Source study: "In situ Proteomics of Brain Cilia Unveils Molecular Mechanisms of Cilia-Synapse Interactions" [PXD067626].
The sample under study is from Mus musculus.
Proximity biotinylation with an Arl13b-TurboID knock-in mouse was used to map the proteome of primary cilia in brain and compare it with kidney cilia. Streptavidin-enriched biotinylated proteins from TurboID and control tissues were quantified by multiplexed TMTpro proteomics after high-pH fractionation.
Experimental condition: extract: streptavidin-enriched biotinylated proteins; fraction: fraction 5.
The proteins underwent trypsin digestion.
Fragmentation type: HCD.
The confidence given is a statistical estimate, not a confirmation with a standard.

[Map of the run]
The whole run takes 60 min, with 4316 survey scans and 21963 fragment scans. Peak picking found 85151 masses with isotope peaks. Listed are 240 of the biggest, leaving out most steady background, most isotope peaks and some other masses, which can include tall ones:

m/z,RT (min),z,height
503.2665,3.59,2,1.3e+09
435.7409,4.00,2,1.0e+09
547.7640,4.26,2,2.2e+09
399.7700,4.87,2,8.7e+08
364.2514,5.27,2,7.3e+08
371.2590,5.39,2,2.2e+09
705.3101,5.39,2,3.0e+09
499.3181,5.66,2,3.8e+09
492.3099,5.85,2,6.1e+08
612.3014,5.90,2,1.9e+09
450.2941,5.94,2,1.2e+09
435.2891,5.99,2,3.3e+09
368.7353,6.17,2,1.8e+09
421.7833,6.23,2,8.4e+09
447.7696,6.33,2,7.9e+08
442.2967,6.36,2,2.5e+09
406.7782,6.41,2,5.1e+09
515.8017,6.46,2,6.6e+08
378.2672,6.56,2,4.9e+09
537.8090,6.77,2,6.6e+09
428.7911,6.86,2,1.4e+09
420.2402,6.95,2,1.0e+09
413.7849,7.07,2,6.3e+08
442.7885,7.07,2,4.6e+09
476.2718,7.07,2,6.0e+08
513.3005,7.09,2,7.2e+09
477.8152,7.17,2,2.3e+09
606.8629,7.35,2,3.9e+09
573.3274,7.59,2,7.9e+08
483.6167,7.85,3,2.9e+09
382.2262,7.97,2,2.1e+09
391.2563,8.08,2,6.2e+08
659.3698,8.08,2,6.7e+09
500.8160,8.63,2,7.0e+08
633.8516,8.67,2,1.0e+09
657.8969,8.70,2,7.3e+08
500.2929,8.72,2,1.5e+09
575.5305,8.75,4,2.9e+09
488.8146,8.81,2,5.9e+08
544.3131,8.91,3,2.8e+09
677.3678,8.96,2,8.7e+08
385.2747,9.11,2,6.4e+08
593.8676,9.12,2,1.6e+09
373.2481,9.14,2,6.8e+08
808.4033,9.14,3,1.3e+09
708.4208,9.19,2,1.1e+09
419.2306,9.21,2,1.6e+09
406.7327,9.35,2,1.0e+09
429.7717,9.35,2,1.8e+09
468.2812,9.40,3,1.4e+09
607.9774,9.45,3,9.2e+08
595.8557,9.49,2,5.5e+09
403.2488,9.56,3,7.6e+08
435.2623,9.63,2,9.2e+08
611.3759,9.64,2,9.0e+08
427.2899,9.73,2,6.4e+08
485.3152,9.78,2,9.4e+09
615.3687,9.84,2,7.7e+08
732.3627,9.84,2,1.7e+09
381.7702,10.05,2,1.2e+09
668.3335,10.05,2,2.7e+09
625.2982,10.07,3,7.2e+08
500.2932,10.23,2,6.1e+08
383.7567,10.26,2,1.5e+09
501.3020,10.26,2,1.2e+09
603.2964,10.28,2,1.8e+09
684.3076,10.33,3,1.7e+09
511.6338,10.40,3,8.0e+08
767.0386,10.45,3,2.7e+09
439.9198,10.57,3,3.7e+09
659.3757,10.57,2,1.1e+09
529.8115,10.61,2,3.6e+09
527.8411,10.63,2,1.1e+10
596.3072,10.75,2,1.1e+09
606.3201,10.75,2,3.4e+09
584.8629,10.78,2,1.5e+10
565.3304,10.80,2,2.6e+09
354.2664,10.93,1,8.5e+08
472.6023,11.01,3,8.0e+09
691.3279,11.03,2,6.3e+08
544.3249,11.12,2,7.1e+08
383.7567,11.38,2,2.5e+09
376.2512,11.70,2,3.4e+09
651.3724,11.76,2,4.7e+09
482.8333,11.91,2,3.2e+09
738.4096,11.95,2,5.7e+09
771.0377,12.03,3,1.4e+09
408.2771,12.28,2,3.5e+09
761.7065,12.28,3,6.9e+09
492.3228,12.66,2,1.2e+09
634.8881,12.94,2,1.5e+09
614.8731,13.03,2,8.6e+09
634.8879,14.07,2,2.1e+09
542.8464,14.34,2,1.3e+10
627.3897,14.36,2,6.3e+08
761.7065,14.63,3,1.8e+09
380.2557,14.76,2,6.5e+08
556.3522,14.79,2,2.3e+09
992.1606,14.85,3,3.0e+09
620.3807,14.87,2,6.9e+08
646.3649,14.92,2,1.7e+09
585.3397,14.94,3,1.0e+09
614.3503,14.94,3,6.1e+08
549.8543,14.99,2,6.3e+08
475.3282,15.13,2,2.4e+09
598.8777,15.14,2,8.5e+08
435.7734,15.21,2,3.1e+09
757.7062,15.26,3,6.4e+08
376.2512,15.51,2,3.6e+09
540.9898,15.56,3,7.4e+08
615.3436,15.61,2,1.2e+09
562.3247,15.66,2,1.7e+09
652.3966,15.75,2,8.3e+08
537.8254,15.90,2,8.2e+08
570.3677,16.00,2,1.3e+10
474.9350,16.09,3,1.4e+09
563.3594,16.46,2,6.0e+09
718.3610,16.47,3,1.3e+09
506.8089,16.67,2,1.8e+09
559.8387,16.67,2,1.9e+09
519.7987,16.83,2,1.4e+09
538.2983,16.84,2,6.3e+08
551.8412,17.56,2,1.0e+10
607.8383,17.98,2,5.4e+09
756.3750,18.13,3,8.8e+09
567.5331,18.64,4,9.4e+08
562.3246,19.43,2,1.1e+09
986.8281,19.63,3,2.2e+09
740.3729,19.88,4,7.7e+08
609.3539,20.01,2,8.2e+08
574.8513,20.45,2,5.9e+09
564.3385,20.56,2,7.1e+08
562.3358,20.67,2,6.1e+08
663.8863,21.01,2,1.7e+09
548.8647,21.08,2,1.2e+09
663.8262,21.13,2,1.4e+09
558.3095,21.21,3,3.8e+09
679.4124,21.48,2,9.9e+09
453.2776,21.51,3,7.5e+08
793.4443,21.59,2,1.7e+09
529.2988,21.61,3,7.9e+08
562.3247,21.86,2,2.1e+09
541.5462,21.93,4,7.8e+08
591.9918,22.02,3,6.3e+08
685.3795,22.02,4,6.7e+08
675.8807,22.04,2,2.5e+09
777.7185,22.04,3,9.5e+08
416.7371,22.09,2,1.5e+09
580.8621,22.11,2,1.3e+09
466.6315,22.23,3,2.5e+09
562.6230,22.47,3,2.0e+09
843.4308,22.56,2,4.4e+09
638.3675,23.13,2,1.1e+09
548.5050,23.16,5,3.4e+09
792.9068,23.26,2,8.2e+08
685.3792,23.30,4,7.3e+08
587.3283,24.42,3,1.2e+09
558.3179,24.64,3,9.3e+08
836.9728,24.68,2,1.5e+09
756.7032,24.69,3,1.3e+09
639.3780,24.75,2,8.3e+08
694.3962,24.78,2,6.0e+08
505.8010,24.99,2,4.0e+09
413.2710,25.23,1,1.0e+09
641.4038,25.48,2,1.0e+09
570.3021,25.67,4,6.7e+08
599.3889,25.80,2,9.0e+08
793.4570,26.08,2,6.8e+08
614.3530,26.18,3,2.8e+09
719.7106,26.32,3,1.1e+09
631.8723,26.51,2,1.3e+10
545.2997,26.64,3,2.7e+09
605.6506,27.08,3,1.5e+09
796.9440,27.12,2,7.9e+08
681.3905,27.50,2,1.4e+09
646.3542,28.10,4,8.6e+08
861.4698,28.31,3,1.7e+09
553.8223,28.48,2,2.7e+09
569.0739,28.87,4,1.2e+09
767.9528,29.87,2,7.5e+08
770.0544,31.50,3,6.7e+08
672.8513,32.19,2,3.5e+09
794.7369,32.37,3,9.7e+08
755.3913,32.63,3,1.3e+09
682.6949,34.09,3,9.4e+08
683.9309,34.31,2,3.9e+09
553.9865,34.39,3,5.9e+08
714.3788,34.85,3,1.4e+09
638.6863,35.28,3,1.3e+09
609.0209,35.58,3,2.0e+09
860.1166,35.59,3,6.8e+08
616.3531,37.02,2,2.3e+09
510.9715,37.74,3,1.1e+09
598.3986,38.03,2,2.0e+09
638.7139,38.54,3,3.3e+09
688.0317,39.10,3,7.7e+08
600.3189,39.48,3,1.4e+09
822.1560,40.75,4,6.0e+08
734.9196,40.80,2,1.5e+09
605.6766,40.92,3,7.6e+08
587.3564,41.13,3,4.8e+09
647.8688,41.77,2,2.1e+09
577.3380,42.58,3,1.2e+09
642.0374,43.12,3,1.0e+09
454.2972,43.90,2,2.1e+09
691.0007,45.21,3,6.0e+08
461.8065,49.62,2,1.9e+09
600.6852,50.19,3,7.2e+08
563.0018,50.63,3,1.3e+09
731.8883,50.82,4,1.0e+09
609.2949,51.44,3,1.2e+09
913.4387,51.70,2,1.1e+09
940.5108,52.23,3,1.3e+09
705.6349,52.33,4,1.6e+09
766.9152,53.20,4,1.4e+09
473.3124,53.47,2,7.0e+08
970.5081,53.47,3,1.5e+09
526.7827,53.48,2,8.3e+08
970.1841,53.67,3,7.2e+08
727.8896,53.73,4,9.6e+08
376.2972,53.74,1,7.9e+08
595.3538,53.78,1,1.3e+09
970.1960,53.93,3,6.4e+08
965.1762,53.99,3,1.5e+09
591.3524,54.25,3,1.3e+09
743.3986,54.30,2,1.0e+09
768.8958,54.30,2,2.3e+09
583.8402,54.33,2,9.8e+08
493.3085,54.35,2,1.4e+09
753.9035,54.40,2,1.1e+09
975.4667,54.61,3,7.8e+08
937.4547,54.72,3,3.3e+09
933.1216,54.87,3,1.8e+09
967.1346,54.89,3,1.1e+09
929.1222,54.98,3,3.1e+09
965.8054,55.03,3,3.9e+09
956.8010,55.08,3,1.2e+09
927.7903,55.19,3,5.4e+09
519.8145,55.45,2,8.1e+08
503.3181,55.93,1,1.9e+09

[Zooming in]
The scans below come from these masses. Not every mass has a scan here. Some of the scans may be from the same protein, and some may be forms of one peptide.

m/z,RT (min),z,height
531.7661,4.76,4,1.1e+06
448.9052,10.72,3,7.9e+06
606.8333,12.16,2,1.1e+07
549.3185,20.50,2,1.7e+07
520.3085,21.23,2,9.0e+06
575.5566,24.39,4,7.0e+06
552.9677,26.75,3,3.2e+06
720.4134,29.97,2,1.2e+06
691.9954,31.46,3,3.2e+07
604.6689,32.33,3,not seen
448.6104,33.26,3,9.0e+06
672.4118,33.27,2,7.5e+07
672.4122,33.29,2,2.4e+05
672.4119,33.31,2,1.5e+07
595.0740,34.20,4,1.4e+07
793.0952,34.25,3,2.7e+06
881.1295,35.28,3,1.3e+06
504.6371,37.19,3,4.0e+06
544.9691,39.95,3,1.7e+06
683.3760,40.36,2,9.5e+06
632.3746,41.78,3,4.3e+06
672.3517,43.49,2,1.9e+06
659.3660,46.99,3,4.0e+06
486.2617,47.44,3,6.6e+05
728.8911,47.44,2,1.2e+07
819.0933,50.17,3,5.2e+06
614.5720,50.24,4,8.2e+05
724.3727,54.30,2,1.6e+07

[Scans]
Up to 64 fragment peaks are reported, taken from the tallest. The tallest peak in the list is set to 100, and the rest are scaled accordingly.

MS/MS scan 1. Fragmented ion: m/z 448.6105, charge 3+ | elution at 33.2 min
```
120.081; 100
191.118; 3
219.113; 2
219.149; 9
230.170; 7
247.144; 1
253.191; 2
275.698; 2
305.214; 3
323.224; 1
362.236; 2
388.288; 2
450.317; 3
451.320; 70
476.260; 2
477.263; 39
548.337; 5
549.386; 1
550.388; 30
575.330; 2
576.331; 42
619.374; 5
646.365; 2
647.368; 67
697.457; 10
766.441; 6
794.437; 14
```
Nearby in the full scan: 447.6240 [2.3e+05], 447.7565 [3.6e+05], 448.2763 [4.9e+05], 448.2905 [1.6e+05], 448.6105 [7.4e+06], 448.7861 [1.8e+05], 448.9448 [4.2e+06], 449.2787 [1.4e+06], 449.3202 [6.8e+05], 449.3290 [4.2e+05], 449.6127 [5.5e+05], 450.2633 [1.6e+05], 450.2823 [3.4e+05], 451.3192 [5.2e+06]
Fragment ions: [(120.081, "imm. F"), (451.320, "y1"), (647.368, "b4"), (576.331, "b3"), (477.263, "b2"), (550.388, "y2"), (794.437, "b5"), (697.457, "y3"), (219.149, "int FV-CO"), (766.441, "a5"), (619.374, "a4"), (548.337, "a3"), (305.214, "intact tag"), (191.118, "int AF-CO"), (219.113, "int AF"), (362.236, "b1"), (275.698, "y2++"), (247.144, "int FV")]
Peptide matches: {"[+304.2071]-GDVAFVK[+304.2071]": "99%"}
Source protein: Serotransferrin (TF, Q29443, Bos taurus) (or a close relative), a common contaminant

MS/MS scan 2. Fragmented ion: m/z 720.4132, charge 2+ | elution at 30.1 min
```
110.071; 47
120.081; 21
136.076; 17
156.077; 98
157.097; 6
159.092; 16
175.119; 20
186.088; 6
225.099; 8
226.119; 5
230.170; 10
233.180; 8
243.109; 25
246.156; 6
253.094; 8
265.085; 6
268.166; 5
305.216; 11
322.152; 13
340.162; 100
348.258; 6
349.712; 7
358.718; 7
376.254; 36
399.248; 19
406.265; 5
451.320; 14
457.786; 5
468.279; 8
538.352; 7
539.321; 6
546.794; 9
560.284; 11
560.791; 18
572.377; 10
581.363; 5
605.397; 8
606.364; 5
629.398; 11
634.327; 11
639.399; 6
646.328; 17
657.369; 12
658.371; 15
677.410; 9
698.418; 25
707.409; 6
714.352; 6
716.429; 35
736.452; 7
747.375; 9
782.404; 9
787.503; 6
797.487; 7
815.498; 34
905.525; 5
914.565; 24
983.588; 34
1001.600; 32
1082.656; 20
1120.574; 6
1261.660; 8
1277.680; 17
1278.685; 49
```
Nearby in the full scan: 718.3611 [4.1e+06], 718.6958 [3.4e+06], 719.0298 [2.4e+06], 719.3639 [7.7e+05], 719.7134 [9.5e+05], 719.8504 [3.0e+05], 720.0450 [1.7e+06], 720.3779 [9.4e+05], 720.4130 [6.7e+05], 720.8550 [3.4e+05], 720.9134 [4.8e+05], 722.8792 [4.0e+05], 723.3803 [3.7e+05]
Fragment ions: [(340.162, "y3"), (156.077, "y1"), (110.071, "imm. H"), (376.254, "b1"), (716.429, "b5"), (983.588, "b8-H2O"), (815.498, "b6"), (1001.600, "b8"), (243.109, "y2"), (698.418, "b5-H2O"), (914.565, "b7"), (1082.656, "b9-H2O"), (322.152, "y3-H2O"), (629.398, "b4"), (305.216, "intact tag"), (572.377, "b3"), (225.099, "y2-H2O"), (797.487, "b6-H2O"), (348.258, "a1"), (157.097, "int VG"), (539.321, "int PVGSVV"), (787.503, "a6")]
Peptide matches: {"[+304.2071]-APVGSVVSVPSH": "99%"}
Source protein: Arf-GAP domain and FG repeat-containing protein 1 (Agfg1, Q8K2K6)

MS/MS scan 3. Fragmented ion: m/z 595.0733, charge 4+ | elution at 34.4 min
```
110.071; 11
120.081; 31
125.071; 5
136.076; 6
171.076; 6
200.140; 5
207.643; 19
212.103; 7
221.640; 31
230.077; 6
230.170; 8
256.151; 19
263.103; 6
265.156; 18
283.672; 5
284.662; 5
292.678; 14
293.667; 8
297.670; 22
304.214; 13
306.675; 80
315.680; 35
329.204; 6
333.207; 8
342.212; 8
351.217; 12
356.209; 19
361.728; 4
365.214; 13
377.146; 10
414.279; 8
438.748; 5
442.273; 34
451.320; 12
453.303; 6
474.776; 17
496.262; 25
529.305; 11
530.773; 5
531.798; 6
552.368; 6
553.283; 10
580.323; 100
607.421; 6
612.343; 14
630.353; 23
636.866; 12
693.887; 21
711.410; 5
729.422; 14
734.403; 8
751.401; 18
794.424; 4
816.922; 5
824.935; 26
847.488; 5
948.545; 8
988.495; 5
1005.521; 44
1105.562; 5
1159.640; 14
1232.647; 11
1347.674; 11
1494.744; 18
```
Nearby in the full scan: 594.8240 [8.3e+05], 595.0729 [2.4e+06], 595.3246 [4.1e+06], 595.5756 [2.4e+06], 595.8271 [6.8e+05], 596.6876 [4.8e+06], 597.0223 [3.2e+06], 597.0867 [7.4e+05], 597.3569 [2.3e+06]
Fragment ions: [(580.323, "y7++"), (306.675, "b3-H2O++"), (315.680, "b3++"), (442.273, "b1"), (120.081, "imm. F"), (221.640, "b1++"), (824.935, "y11++"), (496.262, "b6++"), (630.353, "b3"), (693.887, "y9++"), (256.151, "b2-H2O++"), (356.209, "b4-H2O++"), (751.401, "y10++"), (265.156, "b2++"), (474.776, "y5++"), (729.422, "b4"), (612.343, "b3-H2O"), (1159.640, "y7"), (304.214, "y2++"), (365.214, "b4++"), (636.866, "y8++"), (451.320, "y1"), (529.305, "b2"), (110.071, "imm. H"), (553.283, "b7++"), (377.146, "int FDN"), (414.279, "a1"), (948.545, "y5"), (212.103, "int PN"), (531.798, "y6++"), (230.077, "int DN"), (607.421, "y2"), (263.103, "int FD"), (1105.562, "b7"), (711.410, "b4-H2O"), (438.748, "b5++"), (361.728, "y3++")]
Peptide matches: {"[+304.2071]-HSTVFDNLPNPEDRK[+304.2071]": "99%"}
Source protein: Serotransferrin (TF, Q29443, Bos taurus), a common contaminant

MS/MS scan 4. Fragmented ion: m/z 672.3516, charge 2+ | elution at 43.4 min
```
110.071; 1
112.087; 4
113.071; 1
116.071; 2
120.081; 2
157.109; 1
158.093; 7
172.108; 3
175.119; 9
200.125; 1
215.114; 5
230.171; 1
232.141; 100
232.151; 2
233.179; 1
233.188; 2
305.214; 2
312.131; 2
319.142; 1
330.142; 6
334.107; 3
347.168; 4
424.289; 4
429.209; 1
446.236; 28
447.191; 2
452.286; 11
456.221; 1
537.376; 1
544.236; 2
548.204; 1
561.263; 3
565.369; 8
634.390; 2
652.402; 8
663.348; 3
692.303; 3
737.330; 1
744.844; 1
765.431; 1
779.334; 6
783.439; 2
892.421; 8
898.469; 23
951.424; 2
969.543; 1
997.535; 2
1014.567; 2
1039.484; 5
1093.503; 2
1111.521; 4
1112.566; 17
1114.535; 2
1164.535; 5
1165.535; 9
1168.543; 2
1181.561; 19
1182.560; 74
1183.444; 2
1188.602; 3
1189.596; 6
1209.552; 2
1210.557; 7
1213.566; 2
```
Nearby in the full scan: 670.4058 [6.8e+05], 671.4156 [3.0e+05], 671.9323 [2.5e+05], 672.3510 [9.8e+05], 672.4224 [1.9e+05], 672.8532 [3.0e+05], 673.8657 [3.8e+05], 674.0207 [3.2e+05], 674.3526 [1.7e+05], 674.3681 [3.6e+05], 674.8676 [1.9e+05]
Fragment ions: [(232.141, "y2"), (446.236, "y4"), (898.469, "b5"), (1112.566, "b7"), (452.286, "b1"), (175.119, "y1"), (892.421, "y8"), (652.402, "b3"), (565.369, "b2"), (158.093, "y1-NH3"), (779.334, "y7"), (330.142, "y3-NH3"), (215.114, "y2-NH3"), (424.289, "a1"), (112.087, "imm. R-NH3"), (347.168, "y3"), (663.348, "p-H2O++"), (692.303, "y6"), (561.263, "y5"), (334.107, "int SMD"), (783.439, "b4"), (447.191, "int LSMD"), (634.390, "b3-H2O"), (997.535, "b6"), (544.236, "y5-NH3"), (305.214, "intact tag"), (120.081, "imm. F"), (157.109, "y1-H2O"), (429.209, "y4-NH3"), (537.376, "a2"), (969.543, "a6"), (765.431, "b4-H2O")]
Peptide matches: {"[+304.2071]-FLSMDVDGR": "99%"}
Source protein: Kynurenine/alpha-aminoadipate aminotransferase, mitochondrial (Aadat, Q9WVM8)

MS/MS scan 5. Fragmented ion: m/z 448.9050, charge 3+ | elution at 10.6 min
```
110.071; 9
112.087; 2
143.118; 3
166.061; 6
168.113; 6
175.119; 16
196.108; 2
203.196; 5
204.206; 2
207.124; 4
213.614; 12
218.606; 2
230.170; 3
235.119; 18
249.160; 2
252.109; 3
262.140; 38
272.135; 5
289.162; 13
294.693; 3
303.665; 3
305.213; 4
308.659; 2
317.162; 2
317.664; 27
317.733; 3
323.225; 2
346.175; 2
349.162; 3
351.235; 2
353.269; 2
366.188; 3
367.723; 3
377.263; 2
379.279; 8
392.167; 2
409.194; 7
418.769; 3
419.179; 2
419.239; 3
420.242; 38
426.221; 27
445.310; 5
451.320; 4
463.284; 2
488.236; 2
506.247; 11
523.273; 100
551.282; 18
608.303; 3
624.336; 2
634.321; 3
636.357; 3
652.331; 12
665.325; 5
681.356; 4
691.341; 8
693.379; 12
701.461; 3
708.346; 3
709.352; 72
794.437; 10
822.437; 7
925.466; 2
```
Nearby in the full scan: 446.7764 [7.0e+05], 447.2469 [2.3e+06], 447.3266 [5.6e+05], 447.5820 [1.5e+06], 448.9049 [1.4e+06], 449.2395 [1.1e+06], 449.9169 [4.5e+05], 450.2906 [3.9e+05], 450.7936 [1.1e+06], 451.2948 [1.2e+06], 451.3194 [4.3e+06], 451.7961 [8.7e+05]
Fragment ions: [(523.273, "y4"), (709.352, "b4"), (420.242, "b1"), (262.140, "y4++"), (426.221, "y3"), (551.282, "b2"), (235.119, "int PH"), (175.119, "y1"), (289.162, "y2"), (693.379, "y6"), (213.614, "y3++"), (652.331, "b3"), (506.247, "y4-NH3"), (794.437, "a5"), (110.071, "imm. H"), (691.341, "b4-H2O"), (822.437, "b5"), (409.194, "y3-NH3"), (272.135, "y2-NH3"), (305.213, "intact tag"), (207.124, "int PH-CO"), (681.356, "a4"), (349.162, "int PHN"), (636.357, "y5"), (252.109, "int HN"), (634.321, "b3-H2O"), (112.087, "imm. R-NH3"), (925.466, "y8"), (624.336, "a3")]
Peptide matches: {"[+304.2071]-DMTGLPHNR": "99%"}
Source protein: Arf-GAP domain and FG repeat-containing protein 1 (Agfg1, Q8K2K6)

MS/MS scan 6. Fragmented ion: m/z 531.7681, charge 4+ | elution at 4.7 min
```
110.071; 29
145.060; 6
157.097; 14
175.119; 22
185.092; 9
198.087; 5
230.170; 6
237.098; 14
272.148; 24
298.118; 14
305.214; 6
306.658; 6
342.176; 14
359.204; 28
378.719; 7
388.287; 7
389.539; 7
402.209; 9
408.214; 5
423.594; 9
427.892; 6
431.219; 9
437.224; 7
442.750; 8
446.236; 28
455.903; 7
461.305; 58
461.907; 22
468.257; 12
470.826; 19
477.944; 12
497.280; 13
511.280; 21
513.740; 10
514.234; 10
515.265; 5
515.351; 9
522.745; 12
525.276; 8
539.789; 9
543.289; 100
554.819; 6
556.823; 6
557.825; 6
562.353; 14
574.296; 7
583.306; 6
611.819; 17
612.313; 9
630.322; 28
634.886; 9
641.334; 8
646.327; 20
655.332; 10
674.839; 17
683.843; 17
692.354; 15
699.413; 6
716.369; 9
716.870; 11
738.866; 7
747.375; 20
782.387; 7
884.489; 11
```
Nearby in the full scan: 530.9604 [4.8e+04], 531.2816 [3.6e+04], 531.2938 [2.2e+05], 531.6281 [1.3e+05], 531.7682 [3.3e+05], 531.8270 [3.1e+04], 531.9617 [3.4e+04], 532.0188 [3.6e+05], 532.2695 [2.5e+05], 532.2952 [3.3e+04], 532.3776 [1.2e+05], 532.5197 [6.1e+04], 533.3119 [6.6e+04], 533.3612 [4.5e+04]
Fragment ions: [(543.289, "y5"), (110.071, "imm. H"), (446.236, "y4"), (359.204, "y3"), (630.322, "y6"), (272.148, "y5++"), (175.119, "y1"), (511.280, "b7++"), (646.327, "b11-H2O++"), (674.839, "b12-H2O++"), (683.843, "b12++"), (611.819, "b10++"), (562.353, "b3"), (157.097, "int SP-CO"), (342.176, "y3-NH3"), (884.489, "b6"), (655.332, "b11++"), (612.313, "y6-H2O"), (185.092, "int SP"), (539.789, "b8++"), (442.750, "b6++"), (525.276, "y5-H2O"), (782.387, "b14-H2O++"), (738.866, "b13-H2O++"), (574.296, "b9-H2O++"), (437.224, "b11+++"), (378.719, "b5++"), (306.658, "y6-H2O++"), (699.413, "b4"), (583.306, "b9++"), (305.214, "intact tag"), (145.060, "int GS"), (408.214, "b10+++")]
Peptide matches: {"[+304.2071]-SLGHGQHGSGSGQSPSPSR": "99%"}
Source protein: Hornerin (HRNR, Q86YZ3, Homo sapiens), a common contaminant

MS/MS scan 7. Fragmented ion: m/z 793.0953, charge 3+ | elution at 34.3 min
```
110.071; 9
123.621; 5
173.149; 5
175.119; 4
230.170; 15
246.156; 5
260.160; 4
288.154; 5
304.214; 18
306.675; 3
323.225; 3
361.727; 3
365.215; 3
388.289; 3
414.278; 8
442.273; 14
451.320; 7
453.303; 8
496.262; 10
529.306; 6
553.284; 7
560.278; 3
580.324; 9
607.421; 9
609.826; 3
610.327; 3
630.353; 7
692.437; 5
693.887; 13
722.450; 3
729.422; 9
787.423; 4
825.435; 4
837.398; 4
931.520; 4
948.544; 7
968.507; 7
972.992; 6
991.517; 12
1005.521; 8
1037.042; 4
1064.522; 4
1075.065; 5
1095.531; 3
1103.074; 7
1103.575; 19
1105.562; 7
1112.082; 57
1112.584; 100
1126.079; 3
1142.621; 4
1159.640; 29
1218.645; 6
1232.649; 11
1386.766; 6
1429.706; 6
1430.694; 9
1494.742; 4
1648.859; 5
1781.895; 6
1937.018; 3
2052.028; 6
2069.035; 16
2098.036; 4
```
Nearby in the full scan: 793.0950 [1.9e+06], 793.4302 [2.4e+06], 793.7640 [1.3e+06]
Same neutral mass as scan 3, at another charge and at about the same time. The peaks in common include scan 3's y1, y2, y2++, y3++, y5, y7, y7++ and y9++.
Fragment ions: [(1159.640, "y7"), (304.214, "y2++"), (442.273, "b1"), (693.887, "y9++"), (991.517, "b6"), (496.262, "b6++"), (580.324, "y7++"), (729.422, "b4"), (110.071, "imm. H"), (607.421, "y2"), (414.278, "a1"), (968.507, "y14++"), (1105.562, "b7"), (948.544, "y5"), (553.284, "b7++"), (630.353, "b3"), (451.320, "y1"), (529.306, "b2"), (1386.766, "y9"), (1218.645, "b8"), (288.154, "int STV"), (1648.859, "y11"), (931.520, "y5-NH3"), (1142.621, "y7-NH3"), (787.423, "p-NH3+++"), (610.327, "b8++ isotope"), (361.727, "y3++"), (722.450, "y3"), (306.675, "b3-H2O++"), (609.826, "b8++"), (365.215, "b4++")]
Peptide matches: {"[+304.2071]-HSTVFDNLPNPEDRK[+304.2071]": "99%"}
Source protein: Serotransferrin (TF, Q29443, Bos taurus), a common contaminant

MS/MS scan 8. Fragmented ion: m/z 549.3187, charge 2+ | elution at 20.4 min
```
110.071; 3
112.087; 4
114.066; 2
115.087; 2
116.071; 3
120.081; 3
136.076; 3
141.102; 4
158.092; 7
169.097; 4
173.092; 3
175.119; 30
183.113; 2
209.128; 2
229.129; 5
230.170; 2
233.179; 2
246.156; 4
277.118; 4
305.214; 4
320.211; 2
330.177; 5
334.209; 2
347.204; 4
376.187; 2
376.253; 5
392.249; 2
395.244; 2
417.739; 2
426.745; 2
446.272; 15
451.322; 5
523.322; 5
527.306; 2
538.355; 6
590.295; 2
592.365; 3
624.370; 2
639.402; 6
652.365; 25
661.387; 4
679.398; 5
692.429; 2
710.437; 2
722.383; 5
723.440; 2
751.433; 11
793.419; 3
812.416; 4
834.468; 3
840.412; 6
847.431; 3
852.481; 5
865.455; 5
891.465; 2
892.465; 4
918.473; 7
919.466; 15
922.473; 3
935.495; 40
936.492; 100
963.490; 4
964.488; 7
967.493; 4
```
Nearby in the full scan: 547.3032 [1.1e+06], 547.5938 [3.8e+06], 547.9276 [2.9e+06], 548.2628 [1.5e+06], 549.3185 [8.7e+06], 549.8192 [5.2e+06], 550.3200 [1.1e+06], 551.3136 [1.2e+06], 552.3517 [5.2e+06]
Fragment ions: [(175.119, "y1"), (652.365, "b3"), (446.272, "y4"), (751.433, "b4"), (158.092, "y1-NH3"), (523.322, "b2"), (229.129, "y2-NH3"), (852.481, "b5"), (376.253, "b1"), (330.177, "y3-NH3"), (722.383, "y6"), (112.087, "imm. R-NH3"), (246.156, "y2"), (347.204, "y3"), (305.214, "intact tag"), (834.468, "b5-H2O"), (120.081, "imm. F"), (624.370, "a3"), (723.440, "a4"), (376.187, "int FEV")]
Peptide matches: {"[+304.2071]-AFEVTAR": "99%"}
Source protein: Villin-1 (Vil1, Q62468)

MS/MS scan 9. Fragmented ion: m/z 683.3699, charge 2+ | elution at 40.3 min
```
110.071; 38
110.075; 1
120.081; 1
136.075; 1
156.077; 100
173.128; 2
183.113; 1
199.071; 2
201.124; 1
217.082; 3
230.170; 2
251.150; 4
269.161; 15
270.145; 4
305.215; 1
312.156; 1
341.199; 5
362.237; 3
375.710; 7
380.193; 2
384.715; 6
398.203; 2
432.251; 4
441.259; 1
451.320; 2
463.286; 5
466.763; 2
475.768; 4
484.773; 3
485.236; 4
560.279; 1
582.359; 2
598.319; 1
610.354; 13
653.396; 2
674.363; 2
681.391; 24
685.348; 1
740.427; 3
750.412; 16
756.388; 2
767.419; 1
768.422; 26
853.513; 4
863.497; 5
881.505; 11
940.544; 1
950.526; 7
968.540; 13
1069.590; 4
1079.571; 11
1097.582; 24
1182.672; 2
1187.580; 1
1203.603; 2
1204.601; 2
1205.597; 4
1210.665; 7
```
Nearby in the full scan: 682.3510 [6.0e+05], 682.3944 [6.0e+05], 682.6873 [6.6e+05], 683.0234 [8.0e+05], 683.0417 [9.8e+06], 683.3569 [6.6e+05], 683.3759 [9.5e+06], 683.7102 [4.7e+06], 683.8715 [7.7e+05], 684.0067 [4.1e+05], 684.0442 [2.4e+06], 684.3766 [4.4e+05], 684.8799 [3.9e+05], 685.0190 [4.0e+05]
Fragment ions: [(156.077, "y1"), (110.071, "imm. H"), (768.422, "b5"), (1097.582, "b8"), (681.391, "b4"), (750.412, "b5-H2O"), (269.161, "y2"), (968.540, "b7"), (610.354, "b3"), (1079.571, "b8-H2O"), (881.505, "b6"), (950.526, "b7-H2O"), (1210.665, "b9"), (863.497, "b6-H2O"), (463.286, "b2"), (1069.590, "a8"), (251.150, "y2-H2O"), (853.513, "a6"), (485.236, "y4"), (217.082, "int SE"), (362.237, "b1"), (740.427, "a5"), (674.363, "p-H2O++"), (582.359, "a3"), (653.396, "a4"), (173.128, "int SL-CO"), (380.193, "y3-H2O"), (199.071, "int SE-H2O"), (398.203, "y3"), (756.388, "y7"), (1182.672, "a9"), (201.124, "int SL"), (685.348, "y6"), (183.113, "int SL-H2O"), (120.081, "imm. F"), (305.215, "intact tag"), (598.319, "y5"), (940.544, "a7")]
Peptide matches: {"[+304.2071]-GTFASLSELH": "99%"}
Source protein: Hemoglobin subunit beta-1 (Hbb-b1, P02088) (or a close relative)

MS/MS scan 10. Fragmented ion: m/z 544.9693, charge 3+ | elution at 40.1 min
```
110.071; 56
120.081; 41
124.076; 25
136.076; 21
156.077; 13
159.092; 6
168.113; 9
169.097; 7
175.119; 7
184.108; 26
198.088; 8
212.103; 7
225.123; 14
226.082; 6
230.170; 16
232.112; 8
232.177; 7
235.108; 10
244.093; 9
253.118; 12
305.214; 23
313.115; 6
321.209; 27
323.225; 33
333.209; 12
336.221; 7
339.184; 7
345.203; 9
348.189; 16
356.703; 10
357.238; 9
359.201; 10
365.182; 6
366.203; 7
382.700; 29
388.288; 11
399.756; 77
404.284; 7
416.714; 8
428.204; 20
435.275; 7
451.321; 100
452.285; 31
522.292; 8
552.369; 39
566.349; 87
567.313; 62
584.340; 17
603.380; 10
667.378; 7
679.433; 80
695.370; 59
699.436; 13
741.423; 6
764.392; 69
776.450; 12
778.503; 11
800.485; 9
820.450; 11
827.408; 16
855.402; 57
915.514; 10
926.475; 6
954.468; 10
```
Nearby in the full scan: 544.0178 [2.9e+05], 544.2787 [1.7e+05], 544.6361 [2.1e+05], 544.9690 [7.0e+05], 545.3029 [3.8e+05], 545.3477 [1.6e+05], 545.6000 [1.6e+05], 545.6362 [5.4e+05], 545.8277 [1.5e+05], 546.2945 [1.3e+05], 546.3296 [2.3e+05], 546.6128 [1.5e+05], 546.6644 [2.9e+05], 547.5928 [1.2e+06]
Fragment ions: [(451.321, "y1"), (566.349, "y2"), (679.433, "y3"), (567.313, "b2"), (695.370, "b3"), (855.402, "b4"), (120.081, "imm. F"), (452.285, "b1"), (305.214, "intact tag"), (827.408, "a4"), (778.503, "y4"), (954.468, "b5"), (667.378, "a3"), (926.475, "a5")]
Peptide matches: {"[+304.2071]-FDQC[+57.0215]VLDK[+304.2071]": "99%"}
Source protein: NADH dehydrogenase [ubiquinone] 1 alpha subcomplex subunit 8 (Ndufa8, Q9DCJ5)

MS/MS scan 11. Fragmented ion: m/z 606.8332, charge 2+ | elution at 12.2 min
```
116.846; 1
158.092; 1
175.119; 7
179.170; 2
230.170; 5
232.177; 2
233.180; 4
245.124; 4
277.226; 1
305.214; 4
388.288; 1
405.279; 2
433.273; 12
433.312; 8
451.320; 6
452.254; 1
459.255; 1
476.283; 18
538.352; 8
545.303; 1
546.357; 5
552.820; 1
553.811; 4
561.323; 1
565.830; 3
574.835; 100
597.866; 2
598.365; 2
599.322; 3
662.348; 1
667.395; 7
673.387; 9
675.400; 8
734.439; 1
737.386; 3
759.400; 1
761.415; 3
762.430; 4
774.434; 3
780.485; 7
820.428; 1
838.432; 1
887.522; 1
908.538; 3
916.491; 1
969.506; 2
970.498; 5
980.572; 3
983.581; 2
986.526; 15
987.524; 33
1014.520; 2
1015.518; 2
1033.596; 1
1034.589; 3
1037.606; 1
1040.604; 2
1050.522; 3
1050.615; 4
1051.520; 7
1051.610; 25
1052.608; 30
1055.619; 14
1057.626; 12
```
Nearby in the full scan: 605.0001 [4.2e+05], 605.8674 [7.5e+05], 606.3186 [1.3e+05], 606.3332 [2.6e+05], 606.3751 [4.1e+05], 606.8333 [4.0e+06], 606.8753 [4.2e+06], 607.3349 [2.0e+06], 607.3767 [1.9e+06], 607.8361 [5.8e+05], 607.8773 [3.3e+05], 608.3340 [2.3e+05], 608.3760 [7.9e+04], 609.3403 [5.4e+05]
Fragment ions: [(574.835, "p-CH4SO++"), (476.283, "y4"), (673.387, "b4-CH4SO"), (175.119, "y1"), (245.124, "y2-NH3"), (305.214, "intact tag"), (761.415, "y7"), (774.434, "b5-CH4SO"), (737.386, "b4"), (459.255, "y4-NH3"), (887.522, "b6-CH4SO"), (158.092, "y1-NH3"), (838.432, "b5"), (452.254, "b1"), (662.348, "y6"), (820.428, "b5-H2O")]
Peptide matches: {"[+304.2071]-M[+15.9949]VADTISR": "90%"}
Source protein: Villin-1 (Vil1, Q62468)

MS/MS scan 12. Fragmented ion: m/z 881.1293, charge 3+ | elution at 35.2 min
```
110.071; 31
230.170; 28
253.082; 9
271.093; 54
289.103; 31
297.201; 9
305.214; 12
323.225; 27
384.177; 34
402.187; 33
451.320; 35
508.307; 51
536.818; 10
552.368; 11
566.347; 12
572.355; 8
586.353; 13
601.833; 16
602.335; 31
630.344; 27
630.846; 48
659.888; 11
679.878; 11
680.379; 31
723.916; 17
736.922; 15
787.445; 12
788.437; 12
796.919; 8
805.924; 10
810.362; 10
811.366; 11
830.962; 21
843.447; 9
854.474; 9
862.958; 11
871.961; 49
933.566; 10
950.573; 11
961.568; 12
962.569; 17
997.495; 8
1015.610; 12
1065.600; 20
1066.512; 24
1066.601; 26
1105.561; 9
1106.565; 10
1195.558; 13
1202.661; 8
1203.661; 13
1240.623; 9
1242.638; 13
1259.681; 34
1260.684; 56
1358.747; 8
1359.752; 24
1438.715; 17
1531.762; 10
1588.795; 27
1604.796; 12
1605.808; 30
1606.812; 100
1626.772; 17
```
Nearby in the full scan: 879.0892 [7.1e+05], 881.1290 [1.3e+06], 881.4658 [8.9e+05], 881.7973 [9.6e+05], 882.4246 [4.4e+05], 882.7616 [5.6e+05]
Fragment ions: none made
Peptide matches: unknown

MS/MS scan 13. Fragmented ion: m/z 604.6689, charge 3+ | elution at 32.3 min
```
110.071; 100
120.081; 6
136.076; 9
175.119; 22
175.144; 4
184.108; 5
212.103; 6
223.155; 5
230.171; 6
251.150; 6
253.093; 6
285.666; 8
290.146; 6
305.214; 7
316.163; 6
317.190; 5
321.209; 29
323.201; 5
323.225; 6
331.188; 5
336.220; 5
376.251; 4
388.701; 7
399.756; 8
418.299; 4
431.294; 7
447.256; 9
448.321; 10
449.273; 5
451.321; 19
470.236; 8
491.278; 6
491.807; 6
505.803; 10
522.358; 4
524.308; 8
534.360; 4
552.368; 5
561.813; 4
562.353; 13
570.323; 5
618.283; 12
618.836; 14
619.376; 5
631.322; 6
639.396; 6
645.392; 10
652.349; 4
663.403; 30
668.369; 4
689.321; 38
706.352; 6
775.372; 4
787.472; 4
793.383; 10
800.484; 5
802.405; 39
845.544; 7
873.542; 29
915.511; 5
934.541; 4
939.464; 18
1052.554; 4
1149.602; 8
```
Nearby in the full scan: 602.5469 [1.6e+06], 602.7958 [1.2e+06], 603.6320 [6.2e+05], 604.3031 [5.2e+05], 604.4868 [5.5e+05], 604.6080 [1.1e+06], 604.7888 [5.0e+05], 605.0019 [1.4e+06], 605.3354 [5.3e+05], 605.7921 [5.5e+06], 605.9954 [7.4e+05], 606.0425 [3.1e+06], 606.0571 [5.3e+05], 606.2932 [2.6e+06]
Fragment ions: [(110.071, "imm. H"), (802.405, "y7"), (689.321, "y6"), (663.403, "b4"), (873.542, "b6"), (175.119, "y1"), (939.464, "y8"), (562.353, "b3"), (618.283, "y5"), (505.803, "b7++"), (645.392, "b4-H2O"), (1149.602, "y10"), (470.236, "y8++"), (845.544, "a6"), (305.214, "intact tag"), (290.146, "y2"), (251.150, "int LH"), (449.273, "b2"), (223.155, "int LH-CO"), (1052.554, "y9"), (534.360, "a3")]
Peptide matches: {"[+304.2071]-SGLTPLHLAAQEDR": "99%"}
Source protein: Ankyrin-3 (Ank3, G5E8K5)

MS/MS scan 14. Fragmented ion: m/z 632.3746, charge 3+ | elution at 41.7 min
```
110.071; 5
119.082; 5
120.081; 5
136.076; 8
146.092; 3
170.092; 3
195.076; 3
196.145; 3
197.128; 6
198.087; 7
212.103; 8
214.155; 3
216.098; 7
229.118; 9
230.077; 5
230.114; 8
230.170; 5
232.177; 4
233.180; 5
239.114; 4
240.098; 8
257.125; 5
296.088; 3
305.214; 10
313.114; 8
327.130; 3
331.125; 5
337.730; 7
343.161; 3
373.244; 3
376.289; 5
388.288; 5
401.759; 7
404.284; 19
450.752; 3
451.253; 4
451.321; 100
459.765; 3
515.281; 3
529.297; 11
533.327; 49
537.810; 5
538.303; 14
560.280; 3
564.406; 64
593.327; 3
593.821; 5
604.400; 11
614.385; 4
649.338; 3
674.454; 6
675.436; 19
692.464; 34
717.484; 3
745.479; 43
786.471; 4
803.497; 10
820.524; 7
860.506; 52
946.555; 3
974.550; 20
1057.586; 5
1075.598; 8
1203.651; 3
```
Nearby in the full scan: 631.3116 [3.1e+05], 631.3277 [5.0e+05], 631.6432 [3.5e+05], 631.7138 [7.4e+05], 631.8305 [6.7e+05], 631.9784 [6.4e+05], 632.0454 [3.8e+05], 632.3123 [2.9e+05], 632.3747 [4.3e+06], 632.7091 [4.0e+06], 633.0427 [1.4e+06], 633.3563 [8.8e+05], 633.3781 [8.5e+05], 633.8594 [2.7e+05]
Fragment ions: [(451.321, "y1"), (564.406, "y2"), (860.506, "b5"), (533.327, "b2"), (745.479, "b4"), (692.464, "y3"), (974.550, "b6"), (404.284, "b1"), (675.436, "y3-NH3"), (604.400, "a3"), (803.497, "y4-NH3"), (305.214, "intact tag"), (229.118, "int EV"), (1075.598, "b7"), (313.114, "int DNT-H2O"), (212.103, "int TQ-H2O"), (230.114, "int TQ"), (216.098, "int NT"), (198.087, "int NT-H2O"), (820.524, "y4"), (674.454, "y3-H2O"), (1057.586, "b7-H2O"), (230.077, "int DN"), (331.125, "int DNT"), (257.125, "int QQ"), (376.289, "a1"), (614.385, "b3-H2O"), (1203.651, "b8"), (343.161, "int LDN"), (717.484, "a4"), (946.555, "a6")]
Peptide matches: {"[+304.2071]-VEVLDNTQQLK[+304.2071]": "99%"}
Source protein: Phenylalanine-4-hydroxylase (Pah, P16331)

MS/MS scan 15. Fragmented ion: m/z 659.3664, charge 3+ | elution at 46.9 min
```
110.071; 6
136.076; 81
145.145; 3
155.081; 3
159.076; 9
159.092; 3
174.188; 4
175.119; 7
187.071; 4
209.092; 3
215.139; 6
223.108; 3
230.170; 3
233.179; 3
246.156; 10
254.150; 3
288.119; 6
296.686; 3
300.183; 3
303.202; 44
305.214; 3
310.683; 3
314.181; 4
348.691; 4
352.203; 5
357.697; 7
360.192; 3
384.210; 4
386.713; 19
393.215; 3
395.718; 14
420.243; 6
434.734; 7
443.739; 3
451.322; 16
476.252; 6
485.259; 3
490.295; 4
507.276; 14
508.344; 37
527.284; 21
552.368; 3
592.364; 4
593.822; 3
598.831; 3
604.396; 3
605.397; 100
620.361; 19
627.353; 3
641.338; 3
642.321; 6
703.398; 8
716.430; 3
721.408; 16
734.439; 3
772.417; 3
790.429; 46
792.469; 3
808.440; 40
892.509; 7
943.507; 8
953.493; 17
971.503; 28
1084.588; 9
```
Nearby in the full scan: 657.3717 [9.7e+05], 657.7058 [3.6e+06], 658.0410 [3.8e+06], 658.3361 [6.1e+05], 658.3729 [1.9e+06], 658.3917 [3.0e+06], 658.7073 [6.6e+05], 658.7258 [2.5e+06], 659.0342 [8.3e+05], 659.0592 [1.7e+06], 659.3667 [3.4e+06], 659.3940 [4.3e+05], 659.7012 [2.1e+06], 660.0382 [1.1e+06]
Fragment ions: [(605.397, "y3"), (136.076, "imm. Y"), (790.429, "b5-H2O"), (303.202, "y3++"), (808.440, "b5"), (508.344, "y2"), (971.503, "b6"), (620.361, "b3"), (953.493, "b6-H2O"), (451.322, "y1"), (721.408, "b4"), (507.276, "b2"), (159.076, "int TG"), (1084.588, "b7"), (703.398, "b4-H2O"), (943.507, "a6"), (892.509, "y6"), (288.119, "int TGE"), (215.139, "int IT"), (420.243, "b1"), (187.071, "int GE"), (592.364, "a3"), (305.214, "intact tag"), (716.430, "y4-H2O"), (734.439, "y4"), (155.081, "int PG")]
Peptide matches: {"[+304.2071]-DSITSYLTGEPGK[+304.2071]": "99%"}
Source protein: Ankyrin-3 (Ank3, G5E8K5)

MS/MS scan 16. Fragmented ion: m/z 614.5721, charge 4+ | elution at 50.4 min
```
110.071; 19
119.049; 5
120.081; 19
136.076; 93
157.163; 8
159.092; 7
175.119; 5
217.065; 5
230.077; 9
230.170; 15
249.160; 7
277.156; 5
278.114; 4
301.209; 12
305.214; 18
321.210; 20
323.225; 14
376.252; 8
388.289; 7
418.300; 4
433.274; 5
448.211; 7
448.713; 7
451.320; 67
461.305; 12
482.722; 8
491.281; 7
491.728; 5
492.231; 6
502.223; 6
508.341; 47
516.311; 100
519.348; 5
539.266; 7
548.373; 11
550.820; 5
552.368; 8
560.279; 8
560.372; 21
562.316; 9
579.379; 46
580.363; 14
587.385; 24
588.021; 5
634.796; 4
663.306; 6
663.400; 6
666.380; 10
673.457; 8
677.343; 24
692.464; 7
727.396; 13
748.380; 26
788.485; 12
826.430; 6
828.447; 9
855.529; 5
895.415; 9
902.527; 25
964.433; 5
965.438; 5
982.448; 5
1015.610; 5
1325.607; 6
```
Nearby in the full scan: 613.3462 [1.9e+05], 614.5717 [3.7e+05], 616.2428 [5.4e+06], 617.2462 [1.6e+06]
Fragment ions: [(136.076, "imm. Y"), (451.320, "y1"), (508.341, "y2"), (579.379, "y3"), (748.380, "b5"), (677.343, "b4"), (305.214, "intact tag"), (895.415, "b6"), (230.077, "int DGG"), (562.316, "b3"), (692.464, "y4"), (491.281, "b2"), (855.529, "y5"), (965.438, "b7-H2O isotope"), (982.448, "b7"), (964.433, "b7-H2O"), (278.114, "int GGY")]
Peptide matches: {"[+304.2071]-GEADAM[+15.9949]SLDGGYLYIAGK[+304.2071]": "99%"}
Source protein: Serotransferrin (TF, Q29443, Bos taurus), a common contaminant

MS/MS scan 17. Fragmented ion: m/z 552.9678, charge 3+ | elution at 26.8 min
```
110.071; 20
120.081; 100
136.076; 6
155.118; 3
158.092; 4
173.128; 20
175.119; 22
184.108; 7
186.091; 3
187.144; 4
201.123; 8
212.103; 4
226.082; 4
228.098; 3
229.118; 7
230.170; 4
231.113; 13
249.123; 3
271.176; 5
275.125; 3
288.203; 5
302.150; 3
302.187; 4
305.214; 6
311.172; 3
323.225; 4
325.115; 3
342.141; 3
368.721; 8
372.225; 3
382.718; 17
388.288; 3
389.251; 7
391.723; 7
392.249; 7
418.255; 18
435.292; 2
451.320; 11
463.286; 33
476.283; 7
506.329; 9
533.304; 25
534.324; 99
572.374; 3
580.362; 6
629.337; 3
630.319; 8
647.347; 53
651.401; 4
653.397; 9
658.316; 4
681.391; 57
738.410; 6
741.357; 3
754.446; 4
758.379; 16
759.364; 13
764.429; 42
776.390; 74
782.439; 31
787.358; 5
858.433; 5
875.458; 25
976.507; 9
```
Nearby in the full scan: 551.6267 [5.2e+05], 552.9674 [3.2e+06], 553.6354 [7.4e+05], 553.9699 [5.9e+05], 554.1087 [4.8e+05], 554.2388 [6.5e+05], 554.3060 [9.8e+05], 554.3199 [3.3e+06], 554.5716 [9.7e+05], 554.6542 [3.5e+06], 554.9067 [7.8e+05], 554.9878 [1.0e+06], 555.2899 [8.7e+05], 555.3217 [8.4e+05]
Fragment ions: [(120.081, "imm. F"), (534.324, "b3"), (776.390, "y7"), (681.391, "b4"), (647.347, "y6"), (764.429, "b5-H2O"), (463.286, "b2"), (782.439, "b5"), (533.304, "y5"), (875.458, "y8"), (175.119, "y1"), (173.128, "int TV-CO"), (758.379, "y7-H2O"), (759.364, "y7-NH3"), (231.113, "int FT-H2O"), (653.397, "a4"), (976.507, "y9"), (506.329, "a3"), (201.123, "int TV"), (630.319, "y6-NH3"), (389.251, "y3"), (392.249, "b1"), (476.283, "y4"), (229.118, "int VE"), (305.214, "intact tag"), (271.176, "y2-NH3"), (288.203, "y2"), (858.433, "y8-NH3"), (158.092, "y1-NH3"), (754.446, "a5"), (249.123, "int FT"), (629.337, "y6-H2O"), (372.225, "y3-NH3"), (435.292, "a2")]
Peptide matches: {"[+304.2071]-SAAFTVENGSTIR": "99%"}
Source protein: Kynurenine/alpha-aminoadipate aminotransferase, mitochondrial (Aadat, Q9WVM8)

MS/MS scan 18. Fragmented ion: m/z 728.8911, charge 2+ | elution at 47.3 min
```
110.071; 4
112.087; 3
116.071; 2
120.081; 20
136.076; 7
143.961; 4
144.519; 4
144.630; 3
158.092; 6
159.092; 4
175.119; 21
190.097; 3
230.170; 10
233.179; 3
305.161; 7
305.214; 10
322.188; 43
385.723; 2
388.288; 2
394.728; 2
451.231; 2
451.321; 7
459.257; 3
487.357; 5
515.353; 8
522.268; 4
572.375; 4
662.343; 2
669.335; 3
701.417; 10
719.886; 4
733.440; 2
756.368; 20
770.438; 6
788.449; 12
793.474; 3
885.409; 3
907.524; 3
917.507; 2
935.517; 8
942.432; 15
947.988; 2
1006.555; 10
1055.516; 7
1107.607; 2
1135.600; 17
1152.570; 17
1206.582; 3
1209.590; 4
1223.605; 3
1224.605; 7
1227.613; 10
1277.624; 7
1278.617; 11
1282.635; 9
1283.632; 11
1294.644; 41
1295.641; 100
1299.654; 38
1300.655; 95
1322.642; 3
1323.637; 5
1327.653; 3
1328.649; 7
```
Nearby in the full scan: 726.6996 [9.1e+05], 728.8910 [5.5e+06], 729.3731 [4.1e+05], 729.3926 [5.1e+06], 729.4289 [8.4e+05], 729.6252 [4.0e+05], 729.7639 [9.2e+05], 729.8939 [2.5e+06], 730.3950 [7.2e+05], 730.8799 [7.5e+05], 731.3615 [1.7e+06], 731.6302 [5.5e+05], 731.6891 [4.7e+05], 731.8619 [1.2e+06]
Fragment ions: [(322.188, "y2"), (175.119, "y1"), (756.368, "y6"), (120.081, "imm. F"), (1135.600, "b8"), (942.432, "y8"), (788.449, "b5"), (701.417, "b4"), (1006.555, "b7"), (305.214, "intact tag"), (515.353, "b2"), (935.517, "b6"), (305.161, "y2-NH3"), (1055.516, "y9"), (770.438, "b5-H2O"), (158.092, "y1-NH3"), (487.357, "a2"), (719.886, "p-H2O++"), (522.268, "y4"), (572.375, "b3"), (885.409, "y7"), (669.335, "y5"), (907.524, "a6"), (112.087, "imm. R-NH3"), (917.507, "b6-H2O"), (451.231, "y3"), (1107.607, "a8")]
Peptide matches: {"[+304.2071]-PLGESFAEFR": "99%"}
Source protein: Synergin gamma (Synrg, Q5SV85)

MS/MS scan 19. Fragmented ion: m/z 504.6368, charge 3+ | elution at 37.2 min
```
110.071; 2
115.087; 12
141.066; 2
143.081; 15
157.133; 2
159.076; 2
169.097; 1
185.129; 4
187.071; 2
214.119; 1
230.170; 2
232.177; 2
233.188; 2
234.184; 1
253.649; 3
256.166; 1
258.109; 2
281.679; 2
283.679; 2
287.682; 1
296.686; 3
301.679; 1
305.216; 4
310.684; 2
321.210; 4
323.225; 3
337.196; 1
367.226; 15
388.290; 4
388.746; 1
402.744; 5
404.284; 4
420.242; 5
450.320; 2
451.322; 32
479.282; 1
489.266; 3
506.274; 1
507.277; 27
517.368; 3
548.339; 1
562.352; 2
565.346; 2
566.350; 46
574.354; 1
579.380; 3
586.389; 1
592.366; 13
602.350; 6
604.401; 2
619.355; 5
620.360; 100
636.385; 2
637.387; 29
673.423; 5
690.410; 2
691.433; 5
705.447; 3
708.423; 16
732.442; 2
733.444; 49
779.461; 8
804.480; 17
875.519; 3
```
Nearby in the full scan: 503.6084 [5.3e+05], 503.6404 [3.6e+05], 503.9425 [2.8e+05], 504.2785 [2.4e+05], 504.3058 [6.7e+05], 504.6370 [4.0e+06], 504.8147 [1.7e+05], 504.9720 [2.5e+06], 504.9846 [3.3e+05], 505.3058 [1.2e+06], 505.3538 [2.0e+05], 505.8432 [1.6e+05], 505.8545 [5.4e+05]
Fragment ions: [(620.360, "b3"), (733.444, "b4"), (566.350, "y2"), (451.322, "y1"), (637.387, "y3"), (507.277, "b2"), (804.480, "b5"), (708.423, "y4"), (143.081, "int AA"), (592.366, "a3"), (115.087, "int AA-CO"), (779.461, "y5"), (602.350, "b3-H2O"), (420.242, "b1"), (305.216, "intact tag"), (185.129, "int LA"), (489.266, "b2-H2O"), (705.447, "a4"), (875.519, "b6"), (157.133, "int LA-CO"), (187.071, "int AD"), (310.684, "y3-NH3++"), (690.410, "y4-H2O"), (283.679, "y2++"), (159.076, "int AD-CO"), (258.109, "int AAD"), (256.166, "int LAA"), (548.339, "y2-H2O"), (479.282, "a2"), (214.119, "int AAA")]
Peptide matches: {"[+304.2071]-DSILAAADK[+304.2071]": "99%"}
Source protein: Kynurenine/alpha-aminoadipate aminotransferase, mitochondrial (Aadat, Q9WVM8)

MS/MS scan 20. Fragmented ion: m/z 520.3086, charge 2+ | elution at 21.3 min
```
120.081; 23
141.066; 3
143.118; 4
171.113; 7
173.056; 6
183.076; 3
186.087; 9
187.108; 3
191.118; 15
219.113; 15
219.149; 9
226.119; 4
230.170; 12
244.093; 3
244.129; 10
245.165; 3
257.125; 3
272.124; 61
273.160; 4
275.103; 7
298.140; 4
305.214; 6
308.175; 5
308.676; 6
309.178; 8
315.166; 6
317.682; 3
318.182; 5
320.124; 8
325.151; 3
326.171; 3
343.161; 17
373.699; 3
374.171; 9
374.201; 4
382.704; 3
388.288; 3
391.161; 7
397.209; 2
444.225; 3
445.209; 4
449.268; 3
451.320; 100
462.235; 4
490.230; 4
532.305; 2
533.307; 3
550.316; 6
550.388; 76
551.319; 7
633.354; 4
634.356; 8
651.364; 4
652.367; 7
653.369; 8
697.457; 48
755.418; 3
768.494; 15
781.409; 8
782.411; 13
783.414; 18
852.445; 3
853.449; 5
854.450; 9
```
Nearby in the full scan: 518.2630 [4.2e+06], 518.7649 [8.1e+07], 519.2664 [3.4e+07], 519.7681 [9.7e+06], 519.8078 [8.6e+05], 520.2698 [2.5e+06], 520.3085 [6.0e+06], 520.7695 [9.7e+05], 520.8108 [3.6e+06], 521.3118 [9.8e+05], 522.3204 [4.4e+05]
Compared with scan 1, this peptide measures about 304.21 Da lighter. Recurring here: scan 1's y1, y2 and y3. Shifted by that mass: scan 1's b2 to 173.056, b3 to 272.124, b4 to 343.161, b5 to 490.230.
Fragment ions: [(451.320, "y1"), (550.388, "y2"), (272.124, "b3"), (697.457, "y3"), (120.081, "imm. F"), (343.161, "b4"), (219.113, "int AF"), (768.494, "y4"), (191.118, "int AF-CO"), (244.129, "a3"), (171.113, "int VA"), (173.056, "b2"), (315.166, "a4"), (305.214, "intact tag"), (318.182, "int VAF"), (490.230, "b5"), (462.235, "a5"), (143.118, "int VA-CO"), (325.151, "b4-H2O")]
Peptide matches: {"GDVAFVK[+304.2071]": "95%"}
Source protein: Serotransferrin (TF, Q29443, Bos taurus) (or a close relative), a common contaminant

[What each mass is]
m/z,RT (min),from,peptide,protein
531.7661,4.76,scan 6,[+304.2071]-SLGHGQHGSGSGQSPSPSR,"HRNR of Homo sapiens, a contaminant"
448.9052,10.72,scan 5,[+304.2071]-DMTGLPHNR,Agfg1
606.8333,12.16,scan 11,[+304.2071]-M[+15.9949]VADTISR,Vil1
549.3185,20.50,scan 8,[+304.2071]-AFEVTAR,Vil1
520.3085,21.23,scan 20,GDVAFVK[+304.2071],"TF of Bos taurus (or a close relative), a contaminant"
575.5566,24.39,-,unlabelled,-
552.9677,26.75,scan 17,[+304.2071]-SAAFTVENGSTIR,Aadat
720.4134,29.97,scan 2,[+304.2071]-APVGSVVSVPSH,Agfg1
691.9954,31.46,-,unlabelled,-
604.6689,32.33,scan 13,[+304.2071]-SGLTPLHLAAQEDR,Ank3
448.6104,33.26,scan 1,[+304.2071]-GDVAFVK[+304.2071],"TF of Bos taurus (or a close relative), a contaminant"
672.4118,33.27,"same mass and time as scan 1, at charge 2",[+304.2071]-GDVAFVK[+304.2071],"TF of Bos taurus (or a close relative), a contaminant"
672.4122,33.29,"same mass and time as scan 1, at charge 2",[+304.2071]-GDVAFVK[+304.2071],"TF of Bos taurus (or a close relative), a contaminant"
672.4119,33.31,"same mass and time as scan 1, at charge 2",[+304.2071]-GDVAFVK[+304.2071],"TF of Bos taurus (or a close relative), a contaminant"
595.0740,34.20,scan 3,[+304.2071]-HSTVFDNLPNPEDRK[+304.2071],"TF of Bos taurus, a contaminant"
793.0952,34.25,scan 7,[+304.2071]-HSTVFDNLPNPEDRK[+304.2071],"TF of Bos taurus, a contaminant"
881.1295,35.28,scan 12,unlabelled,-
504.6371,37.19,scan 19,[+304.2071]-DSILAAADK[+304.2071],Aadat
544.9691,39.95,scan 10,[+304.2071]-FDQC[+57.0215]VLDK[+304.2071],Ndufa8
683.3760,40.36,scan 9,[+304.2071]-GTFASLSELH,Hbb-b1 (or a close relative)
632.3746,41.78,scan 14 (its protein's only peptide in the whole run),[+304.2071]-VEVLDNTQQLK[+304.2071],Pah (rests on one peptide)
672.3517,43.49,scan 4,[+304.2071]-FLSMDVDGR,Aadat
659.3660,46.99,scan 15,[+304.2071]-DSITSYLTGEPGK[+304.2071],Ank3
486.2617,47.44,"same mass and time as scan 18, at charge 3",[+304.2071]-PLGESFAEFR,Synrg
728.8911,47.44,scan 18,[+304.2071]-PLGESFAEFR,Synrg
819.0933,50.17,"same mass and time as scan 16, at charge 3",[+304.2071]-GEADAM[+15.9949]SLDGGYLYIAGK[+304.2071],"TF of Bos taurus, a contaminant"
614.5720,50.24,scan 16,[+304.2071]-GEADAM[+15.9949]SLDGGYLYIAGK[+304.2071],"TF of Bos taurus, a contaminant"
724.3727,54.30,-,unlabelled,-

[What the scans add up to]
- Scans 1, 3, 7, 16 and 20: 3 peptides of Serotransferrin (TF, Q29443, Bos taurus), a common contaminant. These scans cover residues 223-244 and 406-423 of its 704 residues. 1 of the peptides could also come from a close relative.
- Scans 2 and 5: 2 peptides of Arf-GAP domain and FG repeat-containing protein 1 (Agfg1, Q8K2K6). These scans cover residues 19-27 and 355-366 of its 561 residues.
- Scans 4, 17 and 19: 3 peptides of Kynurenine/alpha-aminoadipate aminotransferase, mitochondrial (Aadat, Q9WVM8). These scans cover residues 50-62, 246-254 and 331-339 of its 425 residues.
- Scans 8 and 11: 2 peptides of Villin-1 (Vil1, Q62468). These scans cover residues 530-536 and 572-579 of its 827 residues.
- Scans 13 and 15: 2 peptides of Ankyrin-3 (Ank3, G5E8K5). These scans cover residues 679-692 and 1819-1831 of its 1961 residues.